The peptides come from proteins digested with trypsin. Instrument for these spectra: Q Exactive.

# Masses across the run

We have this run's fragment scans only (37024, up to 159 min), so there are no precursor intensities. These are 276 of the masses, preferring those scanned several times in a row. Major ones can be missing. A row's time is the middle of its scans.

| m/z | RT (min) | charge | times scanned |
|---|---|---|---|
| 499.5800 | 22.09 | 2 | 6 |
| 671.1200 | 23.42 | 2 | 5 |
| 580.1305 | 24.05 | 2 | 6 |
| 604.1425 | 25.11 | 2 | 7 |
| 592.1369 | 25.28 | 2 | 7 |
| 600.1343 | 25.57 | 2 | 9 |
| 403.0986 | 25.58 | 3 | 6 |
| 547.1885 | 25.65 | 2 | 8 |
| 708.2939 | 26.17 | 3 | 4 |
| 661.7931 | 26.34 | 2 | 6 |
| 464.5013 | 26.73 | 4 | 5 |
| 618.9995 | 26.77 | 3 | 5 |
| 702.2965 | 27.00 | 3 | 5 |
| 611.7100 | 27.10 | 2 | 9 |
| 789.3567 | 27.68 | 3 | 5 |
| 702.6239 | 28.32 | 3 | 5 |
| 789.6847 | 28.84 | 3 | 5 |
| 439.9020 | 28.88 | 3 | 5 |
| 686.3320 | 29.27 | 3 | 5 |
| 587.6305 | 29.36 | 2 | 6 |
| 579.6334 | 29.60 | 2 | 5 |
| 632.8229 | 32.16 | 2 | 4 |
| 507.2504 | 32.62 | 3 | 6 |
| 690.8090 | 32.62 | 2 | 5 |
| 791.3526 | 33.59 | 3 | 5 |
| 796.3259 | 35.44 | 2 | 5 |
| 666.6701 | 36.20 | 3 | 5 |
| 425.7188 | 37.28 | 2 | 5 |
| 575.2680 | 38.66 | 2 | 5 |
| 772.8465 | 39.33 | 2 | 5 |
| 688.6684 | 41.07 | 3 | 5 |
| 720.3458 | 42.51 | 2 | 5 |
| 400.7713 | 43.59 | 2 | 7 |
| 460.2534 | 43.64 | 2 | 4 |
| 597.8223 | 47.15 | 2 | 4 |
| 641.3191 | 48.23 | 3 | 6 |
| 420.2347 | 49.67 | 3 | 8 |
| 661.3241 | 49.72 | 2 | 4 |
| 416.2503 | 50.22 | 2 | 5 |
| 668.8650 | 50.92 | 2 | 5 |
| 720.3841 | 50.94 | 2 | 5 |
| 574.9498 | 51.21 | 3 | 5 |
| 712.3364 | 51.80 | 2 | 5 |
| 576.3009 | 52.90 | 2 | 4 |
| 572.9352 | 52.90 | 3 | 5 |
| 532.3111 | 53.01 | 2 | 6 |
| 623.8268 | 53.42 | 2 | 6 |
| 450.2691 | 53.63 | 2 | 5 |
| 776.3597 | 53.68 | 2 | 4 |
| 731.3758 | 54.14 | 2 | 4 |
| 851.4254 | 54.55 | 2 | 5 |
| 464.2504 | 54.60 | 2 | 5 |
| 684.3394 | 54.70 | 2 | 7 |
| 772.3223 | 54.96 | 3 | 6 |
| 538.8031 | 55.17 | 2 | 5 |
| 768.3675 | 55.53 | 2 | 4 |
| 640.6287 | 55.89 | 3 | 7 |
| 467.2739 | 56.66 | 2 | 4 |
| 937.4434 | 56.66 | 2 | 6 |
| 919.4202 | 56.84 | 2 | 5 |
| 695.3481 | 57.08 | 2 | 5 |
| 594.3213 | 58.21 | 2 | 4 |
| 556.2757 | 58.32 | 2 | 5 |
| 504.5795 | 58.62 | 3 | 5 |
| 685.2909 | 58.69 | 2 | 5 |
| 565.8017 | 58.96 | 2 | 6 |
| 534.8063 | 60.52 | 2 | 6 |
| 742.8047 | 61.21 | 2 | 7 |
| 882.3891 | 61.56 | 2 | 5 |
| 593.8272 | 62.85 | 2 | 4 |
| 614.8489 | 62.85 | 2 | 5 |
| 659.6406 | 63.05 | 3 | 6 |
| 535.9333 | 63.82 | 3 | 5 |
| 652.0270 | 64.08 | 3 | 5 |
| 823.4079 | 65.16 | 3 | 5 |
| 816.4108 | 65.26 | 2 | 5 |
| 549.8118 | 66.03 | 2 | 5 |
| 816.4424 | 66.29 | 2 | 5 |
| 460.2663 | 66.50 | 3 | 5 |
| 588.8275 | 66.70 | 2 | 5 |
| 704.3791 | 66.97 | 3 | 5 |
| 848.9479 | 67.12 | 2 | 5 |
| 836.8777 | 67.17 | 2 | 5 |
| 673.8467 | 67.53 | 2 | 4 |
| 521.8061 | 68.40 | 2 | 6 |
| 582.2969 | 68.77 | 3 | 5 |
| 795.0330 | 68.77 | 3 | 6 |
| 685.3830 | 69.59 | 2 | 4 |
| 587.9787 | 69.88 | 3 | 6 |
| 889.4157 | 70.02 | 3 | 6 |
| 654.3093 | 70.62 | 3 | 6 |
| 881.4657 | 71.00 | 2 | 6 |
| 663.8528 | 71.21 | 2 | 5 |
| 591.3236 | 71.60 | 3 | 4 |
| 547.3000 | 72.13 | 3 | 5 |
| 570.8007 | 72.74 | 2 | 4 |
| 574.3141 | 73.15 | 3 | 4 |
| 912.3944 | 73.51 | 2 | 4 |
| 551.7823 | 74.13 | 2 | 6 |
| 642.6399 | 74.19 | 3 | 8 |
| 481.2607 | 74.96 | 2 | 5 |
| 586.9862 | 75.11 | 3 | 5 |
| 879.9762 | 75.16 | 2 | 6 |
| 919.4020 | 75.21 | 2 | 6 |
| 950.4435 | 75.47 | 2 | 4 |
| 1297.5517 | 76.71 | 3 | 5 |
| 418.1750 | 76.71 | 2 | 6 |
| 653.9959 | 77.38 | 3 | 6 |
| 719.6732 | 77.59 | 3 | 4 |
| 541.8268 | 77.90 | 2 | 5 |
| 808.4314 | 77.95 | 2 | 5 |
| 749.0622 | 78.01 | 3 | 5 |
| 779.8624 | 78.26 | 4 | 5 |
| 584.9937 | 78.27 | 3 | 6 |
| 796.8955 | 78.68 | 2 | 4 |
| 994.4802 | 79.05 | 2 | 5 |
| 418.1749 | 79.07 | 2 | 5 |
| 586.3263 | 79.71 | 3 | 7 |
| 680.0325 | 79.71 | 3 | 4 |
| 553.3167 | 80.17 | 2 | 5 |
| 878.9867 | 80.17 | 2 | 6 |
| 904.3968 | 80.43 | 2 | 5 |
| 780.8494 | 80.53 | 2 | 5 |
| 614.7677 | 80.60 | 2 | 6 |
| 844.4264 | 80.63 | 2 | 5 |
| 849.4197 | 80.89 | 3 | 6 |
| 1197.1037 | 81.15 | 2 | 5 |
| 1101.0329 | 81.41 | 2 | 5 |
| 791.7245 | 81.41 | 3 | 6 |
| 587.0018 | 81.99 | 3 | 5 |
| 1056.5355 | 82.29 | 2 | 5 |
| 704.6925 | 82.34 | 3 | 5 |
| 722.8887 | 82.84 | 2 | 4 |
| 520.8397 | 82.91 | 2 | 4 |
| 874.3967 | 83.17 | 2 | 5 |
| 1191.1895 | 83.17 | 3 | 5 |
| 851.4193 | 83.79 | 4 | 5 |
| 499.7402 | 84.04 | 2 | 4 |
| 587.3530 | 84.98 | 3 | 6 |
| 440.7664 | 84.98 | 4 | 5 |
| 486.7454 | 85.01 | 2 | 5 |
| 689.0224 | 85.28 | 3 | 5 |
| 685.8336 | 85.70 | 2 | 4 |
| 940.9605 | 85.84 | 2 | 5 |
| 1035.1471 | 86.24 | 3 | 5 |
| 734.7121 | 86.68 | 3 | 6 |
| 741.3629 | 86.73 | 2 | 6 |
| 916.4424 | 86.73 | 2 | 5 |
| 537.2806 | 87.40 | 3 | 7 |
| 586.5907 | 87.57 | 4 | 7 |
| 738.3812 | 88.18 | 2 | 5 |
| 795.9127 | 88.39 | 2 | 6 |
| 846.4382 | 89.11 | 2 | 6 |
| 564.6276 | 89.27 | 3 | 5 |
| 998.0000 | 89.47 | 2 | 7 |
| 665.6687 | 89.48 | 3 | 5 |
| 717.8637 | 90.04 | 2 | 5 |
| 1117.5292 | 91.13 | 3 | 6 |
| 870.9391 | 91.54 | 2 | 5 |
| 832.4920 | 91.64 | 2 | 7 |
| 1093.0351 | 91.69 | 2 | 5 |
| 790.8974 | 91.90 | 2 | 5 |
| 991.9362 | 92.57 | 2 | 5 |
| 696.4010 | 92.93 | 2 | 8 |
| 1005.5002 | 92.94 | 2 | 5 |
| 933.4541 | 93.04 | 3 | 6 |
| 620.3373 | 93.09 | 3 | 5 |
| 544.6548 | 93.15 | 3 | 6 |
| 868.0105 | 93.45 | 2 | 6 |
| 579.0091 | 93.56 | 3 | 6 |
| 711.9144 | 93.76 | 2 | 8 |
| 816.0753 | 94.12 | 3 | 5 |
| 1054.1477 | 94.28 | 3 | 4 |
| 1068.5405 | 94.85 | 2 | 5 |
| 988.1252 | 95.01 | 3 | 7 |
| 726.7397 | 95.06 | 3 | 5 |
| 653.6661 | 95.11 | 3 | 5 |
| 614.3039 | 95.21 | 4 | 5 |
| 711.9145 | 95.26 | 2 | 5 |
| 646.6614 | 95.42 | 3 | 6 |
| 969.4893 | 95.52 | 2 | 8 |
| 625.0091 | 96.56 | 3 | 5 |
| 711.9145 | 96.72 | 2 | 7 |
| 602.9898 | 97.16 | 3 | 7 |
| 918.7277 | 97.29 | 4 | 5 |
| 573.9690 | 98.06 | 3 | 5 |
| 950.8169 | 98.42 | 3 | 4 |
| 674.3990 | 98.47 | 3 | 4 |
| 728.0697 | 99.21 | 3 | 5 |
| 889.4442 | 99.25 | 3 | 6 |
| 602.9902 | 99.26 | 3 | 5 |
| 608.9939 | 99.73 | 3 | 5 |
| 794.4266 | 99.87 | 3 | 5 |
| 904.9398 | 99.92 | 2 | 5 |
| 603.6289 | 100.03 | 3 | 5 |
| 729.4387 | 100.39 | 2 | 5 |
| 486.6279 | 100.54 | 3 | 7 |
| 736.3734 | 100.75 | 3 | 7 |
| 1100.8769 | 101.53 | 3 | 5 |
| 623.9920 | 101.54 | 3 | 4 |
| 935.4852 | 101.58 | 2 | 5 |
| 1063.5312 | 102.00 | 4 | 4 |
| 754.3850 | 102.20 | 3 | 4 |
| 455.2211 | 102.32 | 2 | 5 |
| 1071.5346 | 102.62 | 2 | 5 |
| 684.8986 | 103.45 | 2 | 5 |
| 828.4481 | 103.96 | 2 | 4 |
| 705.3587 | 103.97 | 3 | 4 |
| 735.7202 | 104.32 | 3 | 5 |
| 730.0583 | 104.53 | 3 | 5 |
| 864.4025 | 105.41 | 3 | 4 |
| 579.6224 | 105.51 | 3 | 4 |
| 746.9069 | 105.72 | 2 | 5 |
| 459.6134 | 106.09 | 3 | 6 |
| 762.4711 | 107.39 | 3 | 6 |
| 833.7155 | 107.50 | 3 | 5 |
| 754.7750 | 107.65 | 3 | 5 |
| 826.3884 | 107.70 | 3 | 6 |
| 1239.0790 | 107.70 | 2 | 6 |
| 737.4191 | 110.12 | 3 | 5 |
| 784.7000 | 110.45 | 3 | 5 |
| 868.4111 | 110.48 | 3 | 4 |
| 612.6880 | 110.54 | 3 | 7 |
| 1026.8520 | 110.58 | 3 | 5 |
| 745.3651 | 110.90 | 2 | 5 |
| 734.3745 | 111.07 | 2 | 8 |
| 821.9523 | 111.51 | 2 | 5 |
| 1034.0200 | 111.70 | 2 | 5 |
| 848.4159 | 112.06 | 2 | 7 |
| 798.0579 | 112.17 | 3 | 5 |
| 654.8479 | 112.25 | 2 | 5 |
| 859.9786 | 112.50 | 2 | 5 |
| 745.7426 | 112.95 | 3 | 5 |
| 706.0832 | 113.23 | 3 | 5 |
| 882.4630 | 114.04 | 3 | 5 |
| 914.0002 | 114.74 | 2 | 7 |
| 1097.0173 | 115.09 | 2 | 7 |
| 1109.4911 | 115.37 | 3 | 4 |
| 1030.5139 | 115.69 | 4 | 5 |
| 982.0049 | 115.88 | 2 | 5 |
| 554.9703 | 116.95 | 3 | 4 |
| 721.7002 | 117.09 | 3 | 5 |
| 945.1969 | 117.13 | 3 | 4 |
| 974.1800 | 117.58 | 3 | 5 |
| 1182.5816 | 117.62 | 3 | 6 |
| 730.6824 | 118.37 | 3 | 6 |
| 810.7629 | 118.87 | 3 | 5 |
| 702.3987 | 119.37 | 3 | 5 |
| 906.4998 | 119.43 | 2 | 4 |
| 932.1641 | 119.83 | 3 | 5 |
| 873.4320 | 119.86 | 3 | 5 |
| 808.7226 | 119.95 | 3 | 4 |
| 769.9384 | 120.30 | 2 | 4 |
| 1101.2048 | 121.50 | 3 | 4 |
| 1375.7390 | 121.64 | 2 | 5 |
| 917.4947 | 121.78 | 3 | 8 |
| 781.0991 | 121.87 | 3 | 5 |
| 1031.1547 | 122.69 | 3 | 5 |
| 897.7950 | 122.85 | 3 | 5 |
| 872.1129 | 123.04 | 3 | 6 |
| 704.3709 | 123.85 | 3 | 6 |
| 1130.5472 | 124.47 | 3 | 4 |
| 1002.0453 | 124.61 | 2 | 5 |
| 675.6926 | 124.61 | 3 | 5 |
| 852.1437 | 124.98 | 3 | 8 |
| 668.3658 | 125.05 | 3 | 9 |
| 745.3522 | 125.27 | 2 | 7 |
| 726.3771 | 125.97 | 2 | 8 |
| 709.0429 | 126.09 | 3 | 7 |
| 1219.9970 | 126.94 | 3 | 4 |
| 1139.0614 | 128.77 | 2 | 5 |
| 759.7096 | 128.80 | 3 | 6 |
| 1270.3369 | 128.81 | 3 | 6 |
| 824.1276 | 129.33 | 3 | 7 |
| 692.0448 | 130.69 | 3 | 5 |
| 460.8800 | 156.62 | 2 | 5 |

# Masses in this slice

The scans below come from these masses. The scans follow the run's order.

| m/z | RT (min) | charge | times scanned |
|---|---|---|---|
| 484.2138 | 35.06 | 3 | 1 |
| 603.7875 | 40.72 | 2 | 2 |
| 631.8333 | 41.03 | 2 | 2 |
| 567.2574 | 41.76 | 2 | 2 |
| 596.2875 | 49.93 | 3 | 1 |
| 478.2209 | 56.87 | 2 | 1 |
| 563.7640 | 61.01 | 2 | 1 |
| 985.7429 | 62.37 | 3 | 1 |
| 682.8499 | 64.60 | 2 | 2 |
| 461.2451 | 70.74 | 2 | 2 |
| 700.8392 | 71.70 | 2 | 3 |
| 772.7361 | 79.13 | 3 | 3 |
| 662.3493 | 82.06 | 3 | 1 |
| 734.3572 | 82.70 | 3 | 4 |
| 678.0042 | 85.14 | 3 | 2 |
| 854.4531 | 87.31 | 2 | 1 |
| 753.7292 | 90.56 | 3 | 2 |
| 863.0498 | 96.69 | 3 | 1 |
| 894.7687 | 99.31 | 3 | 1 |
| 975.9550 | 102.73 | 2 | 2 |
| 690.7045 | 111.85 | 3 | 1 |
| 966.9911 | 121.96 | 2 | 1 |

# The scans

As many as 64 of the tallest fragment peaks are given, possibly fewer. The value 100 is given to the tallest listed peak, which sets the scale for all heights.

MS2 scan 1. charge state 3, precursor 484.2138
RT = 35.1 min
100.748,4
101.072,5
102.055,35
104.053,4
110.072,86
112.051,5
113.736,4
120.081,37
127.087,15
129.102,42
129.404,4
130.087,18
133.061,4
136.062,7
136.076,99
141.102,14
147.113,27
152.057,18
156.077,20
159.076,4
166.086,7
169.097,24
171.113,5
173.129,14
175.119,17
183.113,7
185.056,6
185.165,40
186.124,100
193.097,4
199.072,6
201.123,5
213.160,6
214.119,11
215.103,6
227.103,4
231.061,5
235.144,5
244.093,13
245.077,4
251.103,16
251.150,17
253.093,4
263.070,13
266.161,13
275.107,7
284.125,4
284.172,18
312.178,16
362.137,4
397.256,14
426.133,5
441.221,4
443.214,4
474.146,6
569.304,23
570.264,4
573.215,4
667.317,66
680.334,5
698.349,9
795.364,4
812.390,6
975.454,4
Annotated peaks: 147.113 -> y1 +K, 284.172 -> y2 +H, 397.256 -> y3 +L, 569.304 -> y5 +GD, 698.349 -> y6 +E, 812.390 -> y7 +N, 975.454 -> y8 +Y, 214.119 -> b2 +NV, 129.102 -> y1-H2O, 130.087 -> y1-NH3, 266.161 -> y2-H2O, 680.334 -> y6-H2O, 795.364 -> y7-NH3, 186.124 -> a2, 244.093 -> int. NE, 251.150 -> int. LH, 263.070 -> int. M(+15.99)D, 362.137 -> int. VM(+15.99)D, 426.133 -> int. M(+15.99)DY, 102.055 -> imm(E), 104.053 -> imm(M), 110.072 -> imm(H), 136.076 -> imm(Y)
Match: NVM(+15.99)DYNEGDLHK
Match probability: 99%
Lower-ranked matches: none

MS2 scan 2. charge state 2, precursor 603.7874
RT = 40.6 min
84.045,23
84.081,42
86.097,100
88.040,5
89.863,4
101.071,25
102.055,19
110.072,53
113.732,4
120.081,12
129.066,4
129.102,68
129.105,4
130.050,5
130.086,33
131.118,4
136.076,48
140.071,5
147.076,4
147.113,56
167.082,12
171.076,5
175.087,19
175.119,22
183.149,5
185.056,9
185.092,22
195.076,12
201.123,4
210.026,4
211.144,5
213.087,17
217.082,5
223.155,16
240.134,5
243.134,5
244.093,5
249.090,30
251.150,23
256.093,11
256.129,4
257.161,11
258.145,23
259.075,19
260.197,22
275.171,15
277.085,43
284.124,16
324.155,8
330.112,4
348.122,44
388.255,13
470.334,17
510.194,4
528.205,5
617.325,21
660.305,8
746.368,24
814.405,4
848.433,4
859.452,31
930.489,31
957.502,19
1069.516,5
Annotated peaks: 147.113 -> y1 +K, 275.171 -> y2 +Q, 388.255 -> y3 +L, 617.325 -> y5 +ND, 746.368 -> y6 +E, 859.452 -> y7 +L, 930.489 -> y8 +A, 277.085 -> b2 +M(+15.99)E, 348.122 -> b3 +A, 129.102 -> y1-H2O, 130.086 -> y1-NH3, 257.161 -> y2-H2O, 258.145 -> y2-NH3, 213.087 -> b2-CH4SO, 259.075 -> b2-H2O, 284.124 -> b3-CH4SO, 330.112 -> b3-H2O, 249.090 -> a2, 243.134 -> int. LE, 244.093 -> int. EN, 84.045 -> imm(E-H2O), 84.081 -> imm(K-NH3), 86.097 -> imm(L/I), 88.040 -> imm(D), 101.071 -> imm(Q), 102.055 -> imm(E)
Match: M(+15.99)EALENDLQK
Match probability: 99%
Lower-ranked matches: none

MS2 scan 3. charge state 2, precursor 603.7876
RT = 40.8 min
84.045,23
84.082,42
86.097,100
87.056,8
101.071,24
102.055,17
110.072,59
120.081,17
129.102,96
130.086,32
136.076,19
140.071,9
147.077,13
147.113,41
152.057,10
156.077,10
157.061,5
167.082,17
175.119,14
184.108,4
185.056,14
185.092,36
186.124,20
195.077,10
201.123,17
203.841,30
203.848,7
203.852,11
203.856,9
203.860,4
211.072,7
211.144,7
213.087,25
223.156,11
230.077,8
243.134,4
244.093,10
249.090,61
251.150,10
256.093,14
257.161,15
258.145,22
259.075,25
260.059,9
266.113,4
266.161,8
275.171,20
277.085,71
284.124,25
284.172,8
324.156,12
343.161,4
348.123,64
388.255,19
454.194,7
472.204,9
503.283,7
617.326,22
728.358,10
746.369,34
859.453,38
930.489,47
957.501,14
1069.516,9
Same precursor as scan 2 and at about the same time. Shared peaks include scan 2's b3, y1, y2, y3, y5, y6, y7 and y8.
Annotated peaks: 147.113 -> y1 +K, 275.171 -> y2 +Q, 388.255 -> y3 +L, 503.283 -> y4 +D, 617.326 -> y5 +N, 746.369 -> y6 +E, 859.453 -> y7 +L, 930.489 -> y8 +A, 277.085 -> b2 +M(+15.99)E, 348.123 -> b3 +A, 129.102 -> y1-H2O, 130.086 -> y1-NH3, 257.161 -> y2-H2O, 258.145 -> y2-NH3, 728.358 -> y6-H2O, 213.087 -> b2-CH4SO, 259.075 -> b2-H2O, 284.124 -> b3-CH4SO, 249.090 -> a2, 230.077 -> int. ND, 243.134 -> int. LE, 244.093 -> int. EN, 343.161 -> int. NDL, 472.204 -> int. LEND, 84.045 -> imm(E-H2O), 84.082 -> imm(K-NH3), 86.097 -> imm(L/I), 87.056 -> imm(N), 101.071 -> imm(Q), 102.055 -> imm(E)
Match: M(+15.99)EALENDLQK
Match probability: 99%
Lower-ranked matches: none

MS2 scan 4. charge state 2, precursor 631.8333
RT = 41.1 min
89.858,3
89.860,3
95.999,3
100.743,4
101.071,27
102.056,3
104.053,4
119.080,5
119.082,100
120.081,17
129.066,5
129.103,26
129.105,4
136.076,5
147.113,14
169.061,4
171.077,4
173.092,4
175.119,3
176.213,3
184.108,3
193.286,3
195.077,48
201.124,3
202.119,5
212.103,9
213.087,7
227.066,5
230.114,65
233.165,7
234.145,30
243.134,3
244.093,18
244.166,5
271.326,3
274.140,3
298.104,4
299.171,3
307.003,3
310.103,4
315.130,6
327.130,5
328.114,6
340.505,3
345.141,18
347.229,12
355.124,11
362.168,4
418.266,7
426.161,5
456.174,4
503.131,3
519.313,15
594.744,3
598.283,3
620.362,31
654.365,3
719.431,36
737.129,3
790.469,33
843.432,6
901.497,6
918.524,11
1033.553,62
Annotated peaks: 147.113 -> y1 +K, 234.145 -> y2 +S, 347.229 -> y3 +L, 418.266 -> y4 +A, 519.313 -> y5 +T, 620.362 -> y6 +T, 719.431 -> y7 +V, 790.469 -> y8 +A, 918.524 -> y9 +Q, 1033.553 -> y10 +D, 230.114 -> b2 +TQ, 345.141 -> b3 +D, 129.103 -> y1-H2O, 901.497 -> y9-NH3, 212.103 -> b2-H2O, 213.087 -> b2-NH3, 327.130 -> b3-H2O, 328.114 -> b3-NH3, 456.174 -> b4-NH3, 202.119 -> a2, 173.092 -> int. TA, 201.124 -> int. VT, 244.093 -> int. QD, 274.140 -> int. TTA, 299.171 -> int. QAV, 315.130 -> int. DQA, 101.071 -> imm(Q)
Match: TQDQAVTTALSK
Match probability: 99%
Lower-ranked matches: none

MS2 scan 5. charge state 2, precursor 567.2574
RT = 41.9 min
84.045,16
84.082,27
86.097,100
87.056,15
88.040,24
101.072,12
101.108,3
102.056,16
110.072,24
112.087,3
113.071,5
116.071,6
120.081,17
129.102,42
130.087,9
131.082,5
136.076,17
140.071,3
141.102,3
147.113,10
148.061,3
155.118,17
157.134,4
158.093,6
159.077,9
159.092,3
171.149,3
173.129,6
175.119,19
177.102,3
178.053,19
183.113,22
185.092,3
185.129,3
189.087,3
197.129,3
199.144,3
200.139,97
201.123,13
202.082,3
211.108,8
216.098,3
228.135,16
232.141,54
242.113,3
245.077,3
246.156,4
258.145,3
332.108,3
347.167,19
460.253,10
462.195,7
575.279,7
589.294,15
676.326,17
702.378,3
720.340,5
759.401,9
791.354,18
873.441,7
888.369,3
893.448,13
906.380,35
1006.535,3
Annotated peaks: 175.119 -> y1 +R, 232.141 -> y2 +G, 347.167 -> y3 +D, 462.195 -> y4 +D, 575.279 -> y5 +I, 676.326 -> y6 +T, 791.354 -> y7 +D, 906.380 -> y8 +D, 228.135 -> b2 +NL, 158.093 -> y1-NH3, 888.369 -> y8-H2O, 211.108 -> b2-NH3, 87.056 -> a1, 200.139 -> a2, 332.108 -> int. DDT, 86.097 -> imm(L/I), 88.040 -> imm(D), 112.087 -> imm(R-NH3)
Match: NLDDTIDDGR
Match probability: 99%
Lower-ranked matches: none

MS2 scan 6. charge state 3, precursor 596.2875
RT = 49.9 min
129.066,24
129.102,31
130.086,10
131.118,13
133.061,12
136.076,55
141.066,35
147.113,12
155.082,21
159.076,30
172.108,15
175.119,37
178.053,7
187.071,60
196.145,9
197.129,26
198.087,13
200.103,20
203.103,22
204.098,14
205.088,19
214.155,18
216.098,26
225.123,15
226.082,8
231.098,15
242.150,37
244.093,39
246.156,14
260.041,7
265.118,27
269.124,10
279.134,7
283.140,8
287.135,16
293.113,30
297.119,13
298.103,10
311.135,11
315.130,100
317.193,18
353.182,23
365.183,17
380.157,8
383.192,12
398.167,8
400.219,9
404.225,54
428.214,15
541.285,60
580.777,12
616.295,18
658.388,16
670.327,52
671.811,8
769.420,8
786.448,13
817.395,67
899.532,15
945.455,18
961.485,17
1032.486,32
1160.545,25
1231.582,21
Annotated peaks: 175.119 -> y1 +R, 246.156 -> y2 +A, 317.193 -> y3 +A, 404.225 -> y4 +S, 541.285 -> y5 +H, 670.327 -> y6 +E, 817.395 -> y7 +F, 945.455 -> y8 +Q, 1032.486 -> y9 +S, 1160.545 -> y11 +GA, 580.777 -> y11(2+), 1231.582 -> y12 +A, 616.295 -> y12(2+), 187.071 -> b2 +AD, 315.130 -> b3 +Q, 428.214 -> b4 +L, 671.811 -> y13-NH3(2+), 297.119 -> b3-H2O, 298.103 -> b3-NH3, 159.076 -> a2, 287.135 -> a3, 400.219 -> a4, 129.066 -> int. AG, 172.108 -> int. QA-CO, 198.087 -> int. SQ-H2O, 200.103 -> int. QA, 214.155 -> int. QL-CO, 216.098 -> int. SQ, 242.150 -> int. QL, 244.093 -> int. DQ
Match: ADQLQAGASQFEHSAAR
Match probability: 99%
Lower-ranked matches: none

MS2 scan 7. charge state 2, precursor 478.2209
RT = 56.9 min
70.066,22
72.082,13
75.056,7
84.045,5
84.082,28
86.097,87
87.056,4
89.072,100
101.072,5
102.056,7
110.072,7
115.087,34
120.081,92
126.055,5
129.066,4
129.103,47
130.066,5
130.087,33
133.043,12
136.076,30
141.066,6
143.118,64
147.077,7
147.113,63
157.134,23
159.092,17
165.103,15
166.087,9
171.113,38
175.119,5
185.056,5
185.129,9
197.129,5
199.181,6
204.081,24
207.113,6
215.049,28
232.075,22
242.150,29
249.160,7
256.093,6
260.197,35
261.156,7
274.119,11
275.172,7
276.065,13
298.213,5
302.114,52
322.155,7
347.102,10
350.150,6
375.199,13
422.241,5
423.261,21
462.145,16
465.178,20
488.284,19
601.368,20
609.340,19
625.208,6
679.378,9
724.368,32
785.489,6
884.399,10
Annotated peaks: 147.113 -> y1 +K, 260.197 -> y2 +L, 423.261 -> y3 +Y, 609.340 -> y4 +W, 724.368 -> y5 +D, 884.399 -> y6 +C(+57.02), 232.075 -> b2 +AC(+57.02), 347.102 -> b3 +D, 129.103 -> y1-H2O, 130.087 -> y1-NH3, 204.081 -> a2, 462.145 -> int. C(+57.02)DW, 465.178 -> int. DWY, 625.208 -> int. C(+57.02)DWY, 84.082 -> imm(K-NH3), 86.097 -> imm(L/I), 133.043 -> imm(C(cam)), 136.076 -> imm(Y), 159.092 -> imm(W)
Match: AC(+57.02)DWYLK
Match probability: 99%
Lower-ranked matches: none

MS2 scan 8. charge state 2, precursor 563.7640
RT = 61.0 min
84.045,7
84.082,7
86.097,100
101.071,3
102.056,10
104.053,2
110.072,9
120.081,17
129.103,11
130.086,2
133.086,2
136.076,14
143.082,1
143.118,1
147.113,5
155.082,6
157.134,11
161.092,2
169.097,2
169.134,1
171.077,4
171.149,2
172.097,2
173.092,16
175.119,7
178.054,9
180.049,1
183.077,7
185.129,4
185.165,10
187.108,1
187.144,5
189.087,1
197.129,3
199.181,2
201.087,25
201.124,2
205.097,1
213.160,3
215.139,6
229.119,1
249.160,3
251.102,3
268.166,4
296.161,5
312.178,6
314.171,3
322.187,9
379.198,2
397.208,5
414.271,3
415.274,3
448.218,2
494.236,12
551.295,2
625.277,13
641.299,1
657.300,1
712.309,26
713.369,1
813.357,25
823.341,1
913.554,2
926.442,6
Annotated peaks: 322.187 -> y2 +RF, 494.236 -> y4 +GD, 625.277 -> y5 +M, 712.309 -> y6 +S, 813.357 -> y7 +T, 926.442 -> y8 +L, 201.087 -> b2 +EA, 314.171 -> b3 +L, 183.077 -> b2-H2O, 296.161 -> b3-H2O, 397.208 -> b4-H2O, 102.056 -> a1, 173.092 -> a2, 157.134 -> int. AL-CO, 161.092 -> int. TS-CO, 171.077 -> int. TS-H2O, 185.129 -> int. AL, 187.144 -> int. LT-CO, 189.087 -> int. TS, 197.129 -> int. LT-H2O, 215.139 -> int. LT, 84.045 -> imm(E-H2O), 86.097 -> imm(L/I), 104.053 -> imm(M), 120.081 -> imm(F)
Match: EALTSMGDRF
Match probability: 99%
Lower-ranked matches: none

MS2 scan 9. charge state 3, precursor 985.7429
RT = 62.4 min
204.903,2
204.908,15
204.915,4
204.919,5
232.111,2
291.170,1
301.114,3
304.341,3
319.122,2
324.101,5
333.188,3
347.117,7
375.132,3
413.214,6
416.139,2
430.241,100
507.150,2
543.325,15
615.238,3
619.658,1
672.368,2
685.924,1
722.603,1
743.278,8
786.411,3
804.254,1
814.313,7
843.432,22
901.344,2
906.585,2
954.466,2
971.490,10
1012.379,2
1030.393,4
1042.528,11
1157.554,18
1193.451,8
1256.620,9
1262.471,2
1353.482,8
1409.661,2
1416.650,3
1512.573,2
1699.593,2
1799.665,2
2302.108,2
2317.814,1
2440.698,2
Annotated peaks: 333.188 -> y3 +GTR, 430.241 -> y4 +P, 543.325 -> y5 +I, 672.368 -> y6 +E, 786.411 -> y7 +N, 843.432 -> y8 +G, 971.490 -> y9 +Q, 1042.528 -> y10 +A, 1157.554 -> y11 +D, 1256.620 -> y12 +V, 1416.650 -> y13 +C(+57.02), 743.278 -> b6, 814.313 -> b7 +A, 901.344 -> b8 +S, 1030.393 -> b9 +E, 1193.451 -> b10 +Y, 1353.482 -> b11 +C(+57.02), 1699.593 -> b13 +WC(+57.02), 413.214 -> y4-NH3, 954.466 -> y9-NH3, 1012.379 -> b9-H2O, 301.114 -> int. GNE, 319.122 -> int. C(+57.02)W-CO, 324.101 -> int. YC(+57.02), 347.117 -> int. C(+57.02)W, 375.132 -> int. C(+57.02)VD, 507.150 -> int. C(+57.02)WC(+57.02)
Match: STQC(+57.02)HEASEYC(+57.02)WC(+57.02)VDAQGNEIPGTR
Match probability: 99%
Lower-ranked matches: none

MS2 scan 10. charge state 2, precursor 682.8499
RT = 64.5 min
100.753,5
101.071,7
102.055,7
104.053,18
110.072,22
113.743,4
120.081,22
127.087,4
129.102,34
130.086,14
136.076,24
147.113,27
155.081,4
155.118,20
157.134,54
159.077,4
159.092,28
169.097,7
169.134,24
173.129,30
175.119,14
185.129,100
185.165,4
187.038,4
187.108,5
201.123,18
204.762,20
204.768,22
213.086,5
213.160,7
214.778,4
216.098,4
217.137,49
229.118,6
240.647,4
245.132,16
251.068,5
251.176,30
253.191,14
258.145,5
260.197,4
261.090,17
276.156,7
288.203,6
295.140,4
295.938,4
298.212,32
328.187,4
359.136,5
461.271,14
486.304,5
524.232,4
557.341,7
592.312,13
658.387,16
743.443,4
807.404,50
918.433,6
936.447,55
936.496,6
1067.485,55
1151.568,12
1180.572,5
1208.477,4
Annotated peaks: 147.113 -> y1 +K, 260.197 -> y2 +L, 461.271 -> y4 +NS, 592.312 -> y5 +M, 807.404 -> y7 +SQ, 936.447 -> y8 +E, 1067.485 -> y9 +M, 1180.572 -> y10 +I, 185.129 -> b2 +LA, 298.212 -> b3 +I, 129.102 -> y1-H2O, 130.086 -> y1-NH3, 918.433 -> y8-H2O, 157.134 -> a2, 173.129 -> int. SL-CO, 201.123 -> int. SL, 216.098 -> int. SQ, 217.137 -> int. IM-CO, 245.132 -> int. IM, 261.090 -> int. ME, 101.071 -> imm(Q), 102.055 -> imm(E), 104.053 -> imm(M)
Match: LAIMESQMNSLK
Match probability: 99%
Lower-ranked matches: none

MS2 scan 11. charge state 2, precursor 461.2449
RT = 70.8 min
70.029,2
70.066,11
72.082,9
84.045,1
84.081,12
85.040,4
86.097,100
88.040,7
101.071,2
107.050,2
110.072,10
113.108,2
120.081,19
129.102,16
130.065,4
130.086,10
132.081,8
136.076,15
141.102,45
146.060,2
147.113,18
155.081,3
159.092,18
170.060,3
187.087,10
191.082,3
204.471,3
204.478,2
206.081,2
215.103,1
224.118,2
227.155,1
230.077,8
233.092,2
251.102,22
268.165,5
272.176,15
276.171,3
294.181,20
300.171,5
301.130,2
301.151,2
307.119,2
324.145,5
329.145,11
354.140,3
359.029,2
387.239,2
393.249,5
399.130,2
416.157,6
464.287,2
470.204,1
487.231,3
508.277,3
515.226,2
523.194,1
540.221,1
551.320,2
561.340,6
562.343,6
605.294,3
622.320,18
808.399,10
Annotated peaks: 147.113 -> y1 +K, 294.181 -> y2 +F, 393.249 -> y3 +V, 508.277 -> y4 +D, 622.320 -> y5 +N, 808.399 -> y6 +W, 300.171 -> b2 +LW, 129.102 -> y1-H2O, 130.086 -> y1-NH3, 276.171 -> y2-H2O, 605.294 -> y5-NH3, 272.176 -> a2, 215.103 -> int. DV, 230.077 -> int. ND, 301.130 -> int. WN, 329.145 -> int. NDV, 416.157 -> int. WND, 515.226 -> int. WNDV, 72.082 -> imm(V), 84.081 -> imm(K-NH3), 86.097 -> imm(L/I), 88.040 -> imm(D), 120.081 -> imm(F), 159.092 -> imm(W)
Match: LWNDVFK
Match probability: 99%
Lower-ranked matches: none

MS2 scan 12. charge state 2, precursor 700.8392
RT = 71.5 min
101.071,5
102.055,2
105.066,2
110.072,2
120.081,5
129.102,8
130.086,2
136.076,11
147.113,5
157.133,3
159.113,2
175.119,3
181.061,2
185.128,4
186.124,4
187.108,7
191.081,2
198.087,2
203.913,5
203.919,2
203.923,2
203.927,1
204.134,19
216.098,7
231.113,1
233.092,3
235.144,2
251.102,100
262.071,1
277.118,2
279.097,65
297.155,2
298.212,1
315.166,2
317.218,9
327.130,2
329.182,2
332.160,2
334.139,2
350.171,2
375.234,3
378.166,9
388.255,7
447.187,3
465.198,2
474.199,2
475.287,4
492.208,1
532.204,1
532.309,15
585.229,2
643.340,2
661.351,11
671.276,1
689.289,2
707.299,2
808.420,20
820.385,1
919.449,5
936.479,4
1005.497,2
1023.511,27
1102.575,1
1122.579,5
Annotated peaks: no ion series assigned
Match: not identified

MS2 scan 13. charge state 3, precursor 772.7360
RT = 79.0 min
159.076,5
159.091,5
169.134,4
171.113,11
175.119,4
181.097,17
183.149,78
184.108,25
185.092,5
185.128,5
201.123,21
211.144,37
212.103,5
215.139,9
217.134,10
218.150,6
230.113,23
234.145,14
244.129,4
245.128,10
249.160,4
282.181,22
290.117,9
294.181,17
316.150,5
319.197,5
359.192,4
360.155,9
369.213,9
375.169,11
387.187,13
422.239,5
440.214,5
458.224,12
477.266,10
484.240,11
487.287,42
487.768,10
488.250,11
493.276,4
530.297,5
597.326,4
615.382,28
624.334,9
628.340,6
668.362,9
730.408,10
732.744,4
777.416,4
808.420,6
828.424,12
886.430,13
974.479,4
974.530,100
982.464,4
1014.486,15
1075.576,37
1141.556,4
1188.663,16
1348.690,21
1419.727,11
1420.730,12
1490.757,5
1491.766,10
Annotated peaks: 218.150 -> y2 +AK, 319.197 -> y3 +T, 487.287 -> y5 +PA, 615.382 -> y6 +K, 730.408 -> y7 +D, 974.530 -> y9 +PF, 487.768 -> y9(2+), 1075.576 -> y10 +T, 1188.663 -> y11 +I, 1348.690 -> y12 +C(+57.02), 1419.727 -> y13 +A, 1490.757 -> y14 +A, 230.113 -> b3 +AGT, 201.123 -> y2-NH3, 212.103 -> b3-H2O, 422.239 -> b5-H2O, 493.276 -> b6-H2O, 808.420 -> b9-H2O, 159.076 -> int. GT, 183.149 -> int. PI-CO, 185.128 -> int. IA, 211.144 -> int. PI, 215.139 -> int. IT, 217.134 -> int. PF-CO, 244.129 -> int. DK, 245.128 -> int. PF, 282.181 -> int. PIA, 316.150 -> int. SDI, 360.155 -> int. PFD, 369.213 -> int. GTPI, 375.169 -> int. C(+57.02)IT, 387.187 -> int. IASD, 484.240 -> int. PIASD, 488.250 -> int. PFDK, 597.326 -> int. PIASDI, 1420.730 -> y13 isotope
Match: AGTPIASDIAAC(+57.02)ITPFDKPATAK
Match probability: 99%
Lower-ranked matches: none

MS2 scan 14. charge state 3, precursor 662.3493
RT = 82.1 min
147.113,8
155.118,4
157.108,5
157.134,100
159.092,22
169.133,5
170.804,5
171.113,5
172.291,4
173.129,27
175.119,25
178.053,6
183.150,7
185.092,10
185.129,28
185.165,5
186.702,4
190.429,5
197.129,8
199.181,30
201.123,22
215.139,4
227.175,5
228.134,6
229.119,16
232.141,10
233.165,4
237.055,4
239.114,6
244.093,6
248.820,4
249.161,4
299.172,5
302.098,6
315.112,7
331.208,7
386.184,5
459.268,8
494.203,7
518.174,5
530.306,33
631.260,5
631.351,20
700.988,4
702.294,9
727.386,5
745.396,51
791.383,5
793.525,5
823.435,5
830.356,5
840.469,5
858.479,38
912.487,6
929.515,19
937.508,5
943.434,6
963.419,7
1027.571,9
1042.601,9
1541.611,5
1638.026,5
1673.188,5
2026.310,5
Annotated peaks: 175.119 -> y1 +R, 232.141 -> y2 +G, 331.208 -> y3 +V, 459.268 -> y4 +Q, 530.306 -> y5 +A, 631.351 -> y6 +T, 745.396 -> y7 +N, 858.479 -> y8 +L, 929.515 -> y9 +A, 1042.601 -> y10 +L, 185.129 -> b2 +AI, 702.294 -> b7, 943.434 -> b9 +LQ, 157.108 -> y1-H2O, 727.386 -> y7-H2O, 840.469 -> y8-H2O, 912.487 -> y9-NH3, 157.134 -> a2, 201.123 -> int. ID-CO, 228.134 -> int. LN, 229.119 -> int. ID, 299.172 -> int. ALN, 302.098 -> int. DGE
Match: AIDGETDLQLALNTAQVGR
Match probability: 99%
Lower-ranked matches: none

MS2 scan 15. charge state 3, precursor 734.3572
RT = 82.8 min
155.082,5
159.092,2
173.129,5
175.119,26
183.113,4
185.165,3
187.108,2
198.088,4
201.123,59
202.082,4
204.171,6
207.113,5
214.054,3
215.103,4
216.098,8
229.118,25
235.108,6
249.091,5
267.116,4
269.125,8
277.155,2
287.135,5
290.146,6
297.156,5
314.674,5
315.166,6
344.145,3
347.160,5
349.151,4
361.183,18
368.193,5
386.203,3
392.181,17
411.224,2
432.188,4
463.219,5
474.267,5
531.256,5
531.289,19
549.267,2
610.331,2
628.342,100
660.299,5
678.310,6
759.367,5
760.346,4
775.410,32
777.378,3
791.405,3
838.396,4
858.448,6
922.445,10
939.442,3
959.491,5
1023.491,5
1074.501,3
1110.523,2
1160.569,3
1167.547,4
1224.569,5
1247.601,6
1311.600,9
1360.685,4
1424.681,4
Annotated peaks: no ion series assigned
Match: unknown

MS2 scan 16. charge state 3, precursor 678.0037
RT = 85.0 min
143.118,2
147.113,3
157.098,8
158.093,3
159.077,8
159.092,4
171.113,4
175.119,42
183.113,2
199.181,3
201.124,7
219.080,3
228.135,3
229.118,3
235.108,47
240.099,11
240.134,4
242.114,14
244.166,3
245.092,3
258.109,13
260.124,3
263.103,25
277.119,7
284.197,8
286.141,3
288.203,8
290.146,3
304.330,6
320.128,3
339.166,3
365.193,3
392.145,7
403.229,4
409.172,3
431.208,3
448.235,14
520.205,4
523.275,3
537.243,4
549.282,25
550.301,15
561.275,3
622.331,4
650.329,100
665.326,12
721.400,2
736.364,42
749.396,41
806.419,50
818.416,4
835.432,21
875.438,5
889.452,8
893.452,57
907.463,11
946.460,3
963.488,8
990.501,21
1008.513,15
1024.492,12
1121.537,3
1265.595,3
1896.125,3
Annotated peaks: 175.119 -> y1 +R, 288.203 -> y2 +L, 448.235 -> y3 +C(+57.02), 549.282 -> y4 +T, 806.419 -> y7 +GVT, 893.452 -> y8 +S, 1024.492 -> y9 +M, 286.141 -> b3 +GDL, 537.243 -> b5 +NH, 650.329 -> b6 +L, 749.396 -> b7 +V, 907.463 -> b9 +SA, 1008.513 -> b10 +T, 158.093 -> y1-NH3, 431.208 -> y3-NH3, 875.438 -> y8-H2O, 818.416 -> b8-H2O, 889.452 -> b9-H2O, 990.501 -> b10-H2O, 1121.537 -> b11-H2O, 561.275 -> b11-H2O(2+), 1265.595 -> b13-H2O, 622.331 -> a6, 721.400 -> a7, 157.098 -> int. GV, 159.077 -> int. SA, 183.113 -> int. VT-H2O, 201.124 -> int. VT, 219.080 -> int. MS, 228.135 -> int. LN, 229.118 -> int. DL, 242.114 -> int. SAT-H2O, 260.124 -> int. SAT, 320.128 -> int. TMS, 365.193 -> int. LNH
Match: GDLNHLVSATMSGVTTC(+57.02)LR
Match probability: 99%
Lower-ranked matches: none

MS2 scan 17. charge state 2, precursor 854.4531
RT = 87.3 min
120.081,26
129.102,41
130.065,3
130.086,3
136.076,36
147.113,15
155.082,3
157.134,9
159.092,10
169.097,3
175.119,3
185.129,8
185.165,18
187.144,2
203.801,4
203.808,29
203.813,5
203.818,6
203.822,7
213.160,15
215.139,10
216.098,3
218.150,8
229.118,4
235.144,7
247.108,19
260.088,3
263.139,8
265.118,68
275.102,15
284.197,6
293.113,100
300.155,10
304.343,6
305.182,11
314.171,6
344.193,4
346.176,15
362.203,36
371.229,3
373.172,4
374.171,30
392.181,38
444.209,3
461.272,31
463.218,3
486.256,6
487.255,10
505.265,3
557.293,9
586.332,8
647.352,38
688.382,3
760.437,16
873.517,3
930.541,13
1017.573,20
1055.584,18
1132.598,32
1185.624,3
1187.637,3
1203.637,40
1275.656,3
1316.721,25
Annotated peaks: 147.113 -> y1 +K, 218.150 -> y2 +A, 305.182 -> y3 +S, 362.203 -> y4 +G, 461.272 -> y5 +V, 647.352 -> y6 +W, 760.437 -> y7 +I, 873.517 -> y8 +L, 930.541 -> y9 +G, 1017.573 -> y10 +S, 1132.598 -> y11 +D, 1203.637 -> y12 +A, 1316.721 -> y13 +L, 293.113 -> b2 +EY, 392.181 -> b3 +V, 505.265 -> b4 +L, 129.102 -> y1-H2O, 130.086 -> y1-NH3, 344.193 -> y4-H2O, 1185.624 -> y12-H2O, 275.102 -> b2-H2O, 374.171 -> b3-H2O, 487.255 -> b4-H2O, 265.118 -> a2, 157.134 -> int. LA-CO, 185.129 -> int. LA, 185.165 -> int. VL-CO, 213.160 -> int. VL, 216.098 -> int. GSA, 235.144 -> int. YV-CO, 260.088 -> int. DSG, 263.139 -> int. YV, 284.197 -> int. VLA, 300.155 -> int. LAD, 371.229 -> int. SGLI, 373.172 -> int. DSGL, 136.076 -> imm(Y), 159.092 -> imm(W)
Match: EYVLADSGLIWVGSAK
Match probability: 99%
Lower-ranked matches: none

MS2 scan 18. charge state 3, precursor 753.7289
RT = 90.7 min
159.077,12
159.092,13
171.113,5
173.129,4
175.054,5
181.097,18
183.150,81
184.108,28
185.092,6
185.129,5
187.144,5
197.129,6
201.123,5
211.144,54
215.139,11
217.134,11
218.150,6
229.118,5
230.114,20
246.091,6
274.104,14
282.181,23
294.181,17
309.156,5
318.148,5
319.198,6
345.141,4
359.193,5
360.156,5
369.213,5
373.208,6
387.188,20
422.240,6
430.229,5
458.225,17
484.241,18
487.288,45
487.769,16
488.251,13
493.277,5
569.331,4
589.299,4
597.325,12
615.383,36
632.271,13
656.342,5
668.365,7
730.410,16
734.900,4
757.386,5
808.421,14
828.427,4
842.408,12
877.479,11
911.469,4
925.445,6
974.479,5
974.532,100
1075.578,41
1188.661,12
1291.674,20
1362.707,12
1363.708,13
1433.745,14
Relative to scan 13, this peptide measures about 57.02 Da lighter. Recurring here: scan 13's y3, y5, y6, y7, y9, y9(2+), y10 and y11. Shifted by that mass: that scan's y12 to 1291.674, y13 to 1362.707, y14 to 1433.745.
Annotated peaks: 218.150 -> y2 +AK, 319.198 -> y3 +T, 487.288 -> y5 +PA, 615.383 -> y6 +K, 730.410 -> y7 +D, 877.479 -> y8 +F, 974.532 -> y9 +P, 487.769 -> y9(2+), 1075.578 -> y10 +T, 1188.661 -> y11 +I, 1291.674 -> y12 +C, 1362.707 -> y13 +A, 1433.745 -> y14 +A, 230.114 -> b3 +AGT, 201.123 -> y2-NH3, 373.208 -> y4-NH3, 309.156 -> b4-H2O, 422.240 -> b5-H2O, 493.277 -> b6-H2O, 808.421 -> b9-H2O, 159.077 -> int. GT, 175.054 -> int. AC, 183.150 -> int. PI-CO, 185.129 -> int. IA, 187.144 -> int. IT-CO, 197.129 -> int. IT-H2O, 211.144 -> int. PI, 215.139 -> int. IT, 229.118 -> int. DI, 246.091 -> int. AAC, 274.104 -> int. ASD, 282.181 -> int. PIA, 318.148 -> int. CIT, 360.156 -> int. PFD, 369.213 -> int. GTPI, 387.188 -> int. IASD, 484.241 -> int. PIASD, 488.251 -> int. PFDK, 597.325 -> int. PIASDI, 656.342 -> int. PFDKPA, 1363.708 -> y13 isotope
Match: AGTPIASDIAACITPFDKPATAK
Match probability: 99%
Lower-ranked matches: none

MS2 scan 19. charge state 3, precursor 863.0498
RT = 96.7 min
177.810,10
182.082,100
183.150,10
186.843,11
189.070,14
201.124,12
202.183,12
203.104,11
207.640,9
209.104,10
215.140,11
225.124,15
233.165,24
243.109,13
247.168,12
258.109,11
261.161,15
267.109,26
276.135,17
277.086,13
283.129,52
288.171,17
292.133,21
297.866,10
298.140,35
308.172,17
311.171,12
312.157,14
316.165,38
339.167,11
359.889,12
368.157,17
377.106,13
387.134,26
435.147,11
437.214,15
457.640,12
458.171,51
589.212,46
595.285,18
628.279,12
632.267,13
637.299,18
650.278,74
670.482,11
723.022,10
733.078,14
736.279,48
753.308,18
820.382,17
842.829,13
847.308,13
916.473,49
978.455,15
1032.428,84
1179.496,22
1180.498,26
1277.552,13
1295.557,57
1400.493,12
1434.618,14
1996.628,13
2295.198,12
Annotated peaks: 182.082 -> y1 +Y, 283.129 -> y2 +T, 650.278 -> y5 +HET, 820.382 -> y7 +GI, 978.455 -> y9 +SA, 1295.557 -> y12 +GME, 387.134 -> b3 +C(+57.02)PE, 458.171 -> b4 +A, 589.212 -> b5 +M, 736.279 -> b6 +F, 1032.428 -> b9 +QPA, 1179.496 -> b10 +F, 632.267 -> y5-H2O, 1277.552 -> y12-H2O, 847.308 -> b7-NH3, 189.070 -> int. GM, 203.104 -> int. TT, 233.165 -> int. FL-CO, 261.161 -> int. FL, 267.109 -> int. HE, 276.135 -> int. FQ, 298.140 -> int. PEA, 308.172 -> int. GIH, 316.165 -> int. PAF, 368.157 -> int. HET, 437.214 -> int. GIHE, 1180.498 -> b10 isotope
Match: C(+57.02)PEAMFQPAFLGMESAGIHETTY
Match probability: 99%
Lower-ranked matches: none

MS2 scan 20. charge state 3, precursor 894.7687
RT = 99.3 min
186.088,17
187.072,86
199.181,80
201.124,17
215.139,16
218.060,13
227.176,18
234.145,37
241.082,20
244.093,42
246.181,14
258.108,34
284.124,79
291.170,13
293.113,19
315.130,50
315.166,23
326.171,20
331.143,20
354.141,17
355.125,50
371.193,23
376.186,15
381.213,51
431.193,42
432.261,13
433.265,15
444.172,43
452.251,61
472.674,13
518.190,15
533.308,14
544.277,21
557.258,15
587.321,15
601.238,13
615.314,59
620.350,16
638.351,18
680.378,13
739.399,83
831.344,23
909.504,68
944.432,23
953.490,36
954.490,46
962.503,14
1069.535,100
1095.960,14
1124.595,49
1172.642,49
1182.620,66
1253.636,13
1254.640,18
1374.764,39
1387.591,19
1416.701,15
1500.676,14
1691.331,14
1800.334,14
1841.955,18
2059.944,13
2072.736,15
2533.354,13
Annotated peaks: 234.145 -> y2 +SK, 381.213 -> y3 +F, 452.251 -> y4 +A, 638.351 -> y6 +SV, 739.399 -> y7 +T, 909.504 -> y9 +GI, 1069.535 -> y10 +C(+57.02), 1182.620 -> y11 +I, 187.072 -> b2 +AD, 315.130 -> b3 +Q, 444.172 -> b4 +E, 557.258 -> b5 +L, 1387.591 -> b12, 1500.676 -> b13 +I, 533.308 -> y5-H2O, 331.143 -> int. IC(+57.02)G, 371.193 -> int. QEL
Match: ADQELMVYAHDNIIC(+57.02)GITSVAFSK
Match probability: 99%
Lower-ranked matches: none

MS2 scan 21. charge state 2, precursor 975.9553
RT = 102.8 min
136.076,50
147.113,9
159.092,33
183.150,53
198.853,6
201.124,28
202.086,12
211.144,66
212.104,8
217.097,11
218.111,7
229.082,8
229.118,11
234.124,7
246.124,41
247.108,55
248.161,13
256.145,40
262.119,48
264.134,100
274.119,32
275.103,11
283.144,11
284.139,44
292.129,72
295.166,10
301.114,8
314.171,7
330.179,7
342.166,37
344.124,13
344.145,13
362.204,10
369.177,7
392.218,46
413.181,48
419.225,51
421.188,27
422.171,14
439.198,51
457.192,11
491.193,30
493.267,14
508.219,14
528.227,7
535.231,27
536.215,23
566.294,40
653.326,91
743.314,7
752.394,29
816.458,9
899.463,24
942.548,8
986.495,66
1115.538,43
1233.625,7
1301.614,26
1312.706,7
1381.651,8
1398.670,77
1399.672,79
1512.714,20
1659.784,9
Annotated peaks: 147.113 -> y1 +K, 248.161 -> y2 +T, 362.204 -> y3 +N, 419.225 -> y4 +G, 566.294 -> y5 +F, 653.326 -> y6 +S, 752.394 -> y7 +V, 899.463 -> y8 +F, 986.495 -> y9 +S, 1115.538 -> y10 +E, 1301.614 -> y11 +W, 1398.670 -> y12 +P, 1512.714 -> y13 +N, 1659.784 -> y14 +F, 292.129 -> b2 +QY, 439.198 -> b3 +F, 1381.651 -> y12-NH3, 274.119 -> b2-H2O, 275.103 -> b2-NH3, 421.188 -> b3-H2O, 422.171 -> b3-NH3, 535.231 -> b4-H2O, 536.215 -> b4-NH3, 264.134 -> a2, 212.104 -> int. NP, 234.124 -> int. FN-CO, 256.145 -> int. PW-CO, 262.119 -> int. FN, 284.139 -> int. PW, 413.181 -> int. PWE, 136.076 -> imm(Y), 159.092 -> imm(W), 1399.672 -> y12 isotope
Match: QYFNPWESFVSFGNTK
Match probability: 99%
Lower-ranked matches: none

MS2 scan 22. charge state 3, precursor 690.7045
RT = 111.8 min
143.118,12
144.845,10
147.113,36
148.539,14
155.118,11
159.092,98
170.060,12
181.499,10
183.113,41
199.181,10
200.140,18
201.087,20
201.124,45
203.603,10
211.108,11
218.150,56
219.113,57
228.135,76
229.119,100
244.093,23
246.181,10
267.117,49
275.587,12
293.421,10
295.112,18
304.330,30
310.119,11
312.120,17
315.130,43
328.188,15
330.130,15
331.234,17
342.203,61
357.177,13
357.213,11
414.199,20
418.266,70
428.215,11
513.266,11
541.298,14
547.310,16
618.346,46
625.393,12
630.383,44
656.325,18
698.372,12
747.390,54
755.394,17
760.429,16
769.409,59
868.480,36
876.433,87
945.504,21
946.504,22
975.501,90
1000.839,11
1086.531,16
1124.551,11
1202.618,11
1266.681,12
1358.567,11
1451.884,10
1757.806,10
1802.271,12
Annotated peaks: 147.113 -> y1 +K, 218.150 -> y2 +A, 331.234 -> y3 +L, 418.266 -> y4 +S, 547.310 -> y5 +E, 618.346 -> y6 +A, 747.390 -> y7 +E, 876.433 -> y8 +E, 975.501 -> y9 +V, 1202.618 -> y11 +VQ, 229.119 -> b2 +ID, 342.203 -> b3 +L, 698.372 -> b6 +IDQ, 769.409 -> b7 +A, 868.480 -> b8 +V, 200.140 -> y2-H2O, 1086.531 -> y10-NH3, 211.108 -> b2-H2O, 201.124 -> a2, 201.087 -> int. EA, 228.135 -> int. VQ, 244.093 -> int. DQ, 312.120 -> int. EEA-H2O, 315.130 -> int. DQA, 330.130 -> int. EEA, 357.177 -> int. IDQ, 414.199 -> int. DQAV, 428.215 -> int. IDQA
Match: IDLIDQAVVQVEEAESLAK
Match probability: 99%
Lower-ranked matches: none

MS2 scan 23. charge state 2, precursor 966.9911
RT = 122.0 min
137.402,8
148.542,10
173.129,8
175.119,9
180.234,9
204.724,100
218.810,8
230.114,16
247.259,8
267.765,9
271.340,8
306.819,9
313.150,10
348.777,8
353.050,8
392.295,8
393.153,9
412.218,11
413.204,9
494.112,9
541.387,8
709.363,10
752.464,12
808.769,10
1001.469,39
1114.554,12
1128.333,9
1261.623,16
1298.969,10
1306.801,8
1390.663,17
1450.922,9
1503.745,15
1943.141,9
Annotated peaks: 175.119 -> y1 +R, 709.363 -> y6, 1001.469 -> y8 +YE, 1114.554 -> y9 +L, 1261.623 -> y10 +F, 1390.663 -> y11 +E, 1503.745 -> y12 +L, 230.114 -> b2 +QT, 313.150 -> b3-H2O, 412.218 -> b4-H2O, 413.204 -> b4-NH3
Match: QTTVLEFLYELYNSGR
Match probability: 99%
Lower-ranked matches: none

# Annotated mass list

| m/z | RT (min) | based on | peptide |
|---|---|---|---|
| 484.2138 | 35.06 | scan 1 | NVM(+15.99)DYNEGDLHK |
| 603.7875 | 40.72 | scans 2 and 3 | M(+15.99)EALENDLQK |
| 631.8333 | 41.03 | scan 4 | TQDQAVTTALSK |
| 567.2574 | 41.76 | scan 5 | NLDDTIDDGR |
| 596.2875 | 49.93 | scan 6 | ADQLQAGASQFEHSAAR |
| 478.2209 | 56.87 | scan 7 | AC(+57.02)DWYLK |
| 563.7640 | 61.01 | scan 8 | EALTSMGDRF |
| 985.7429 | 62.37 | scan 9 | STQC(+57.02)HEASEYC(+57.02)WC(+57.02)VDAQGNEIPGTR |
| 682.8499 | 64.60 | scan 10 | LAIMESQMNSLK |
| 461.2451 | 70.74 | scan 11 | LWNDVFK |
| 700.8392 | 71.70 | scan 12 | unlabelled |
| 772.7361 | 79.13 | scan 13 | AGTPIASDIAAC(+57.02)ITPFDKPATAK |
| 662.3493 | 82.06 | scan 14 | AIDGETDLQLALNTAQVGR |
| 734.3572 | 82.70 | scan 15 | unlabelled |
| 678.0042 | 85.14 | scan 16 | GDLNHLVSATMSGVTTC(+57.02)LR |
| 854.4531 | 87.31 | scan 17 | EYVLADSGLIWVGSAK |
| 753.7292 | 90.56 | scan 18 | AGTPIASDIAACITPFDKPATAK |
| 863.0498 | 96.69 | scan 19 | C(+57.02)PEAMFQPAFLGMESAGIHETTY |
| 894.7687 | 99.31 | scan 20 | ADQELMVYAHDNIIC(+57.02)GITSVAFSK |
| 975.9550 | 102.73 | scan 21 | QYFNPWESFVSFGNTK |
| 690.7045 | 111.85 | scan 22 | IDLIDQAVVQVEEAESLAK |
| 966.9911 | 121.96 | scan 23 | QTTVLEFLYELYNSGR |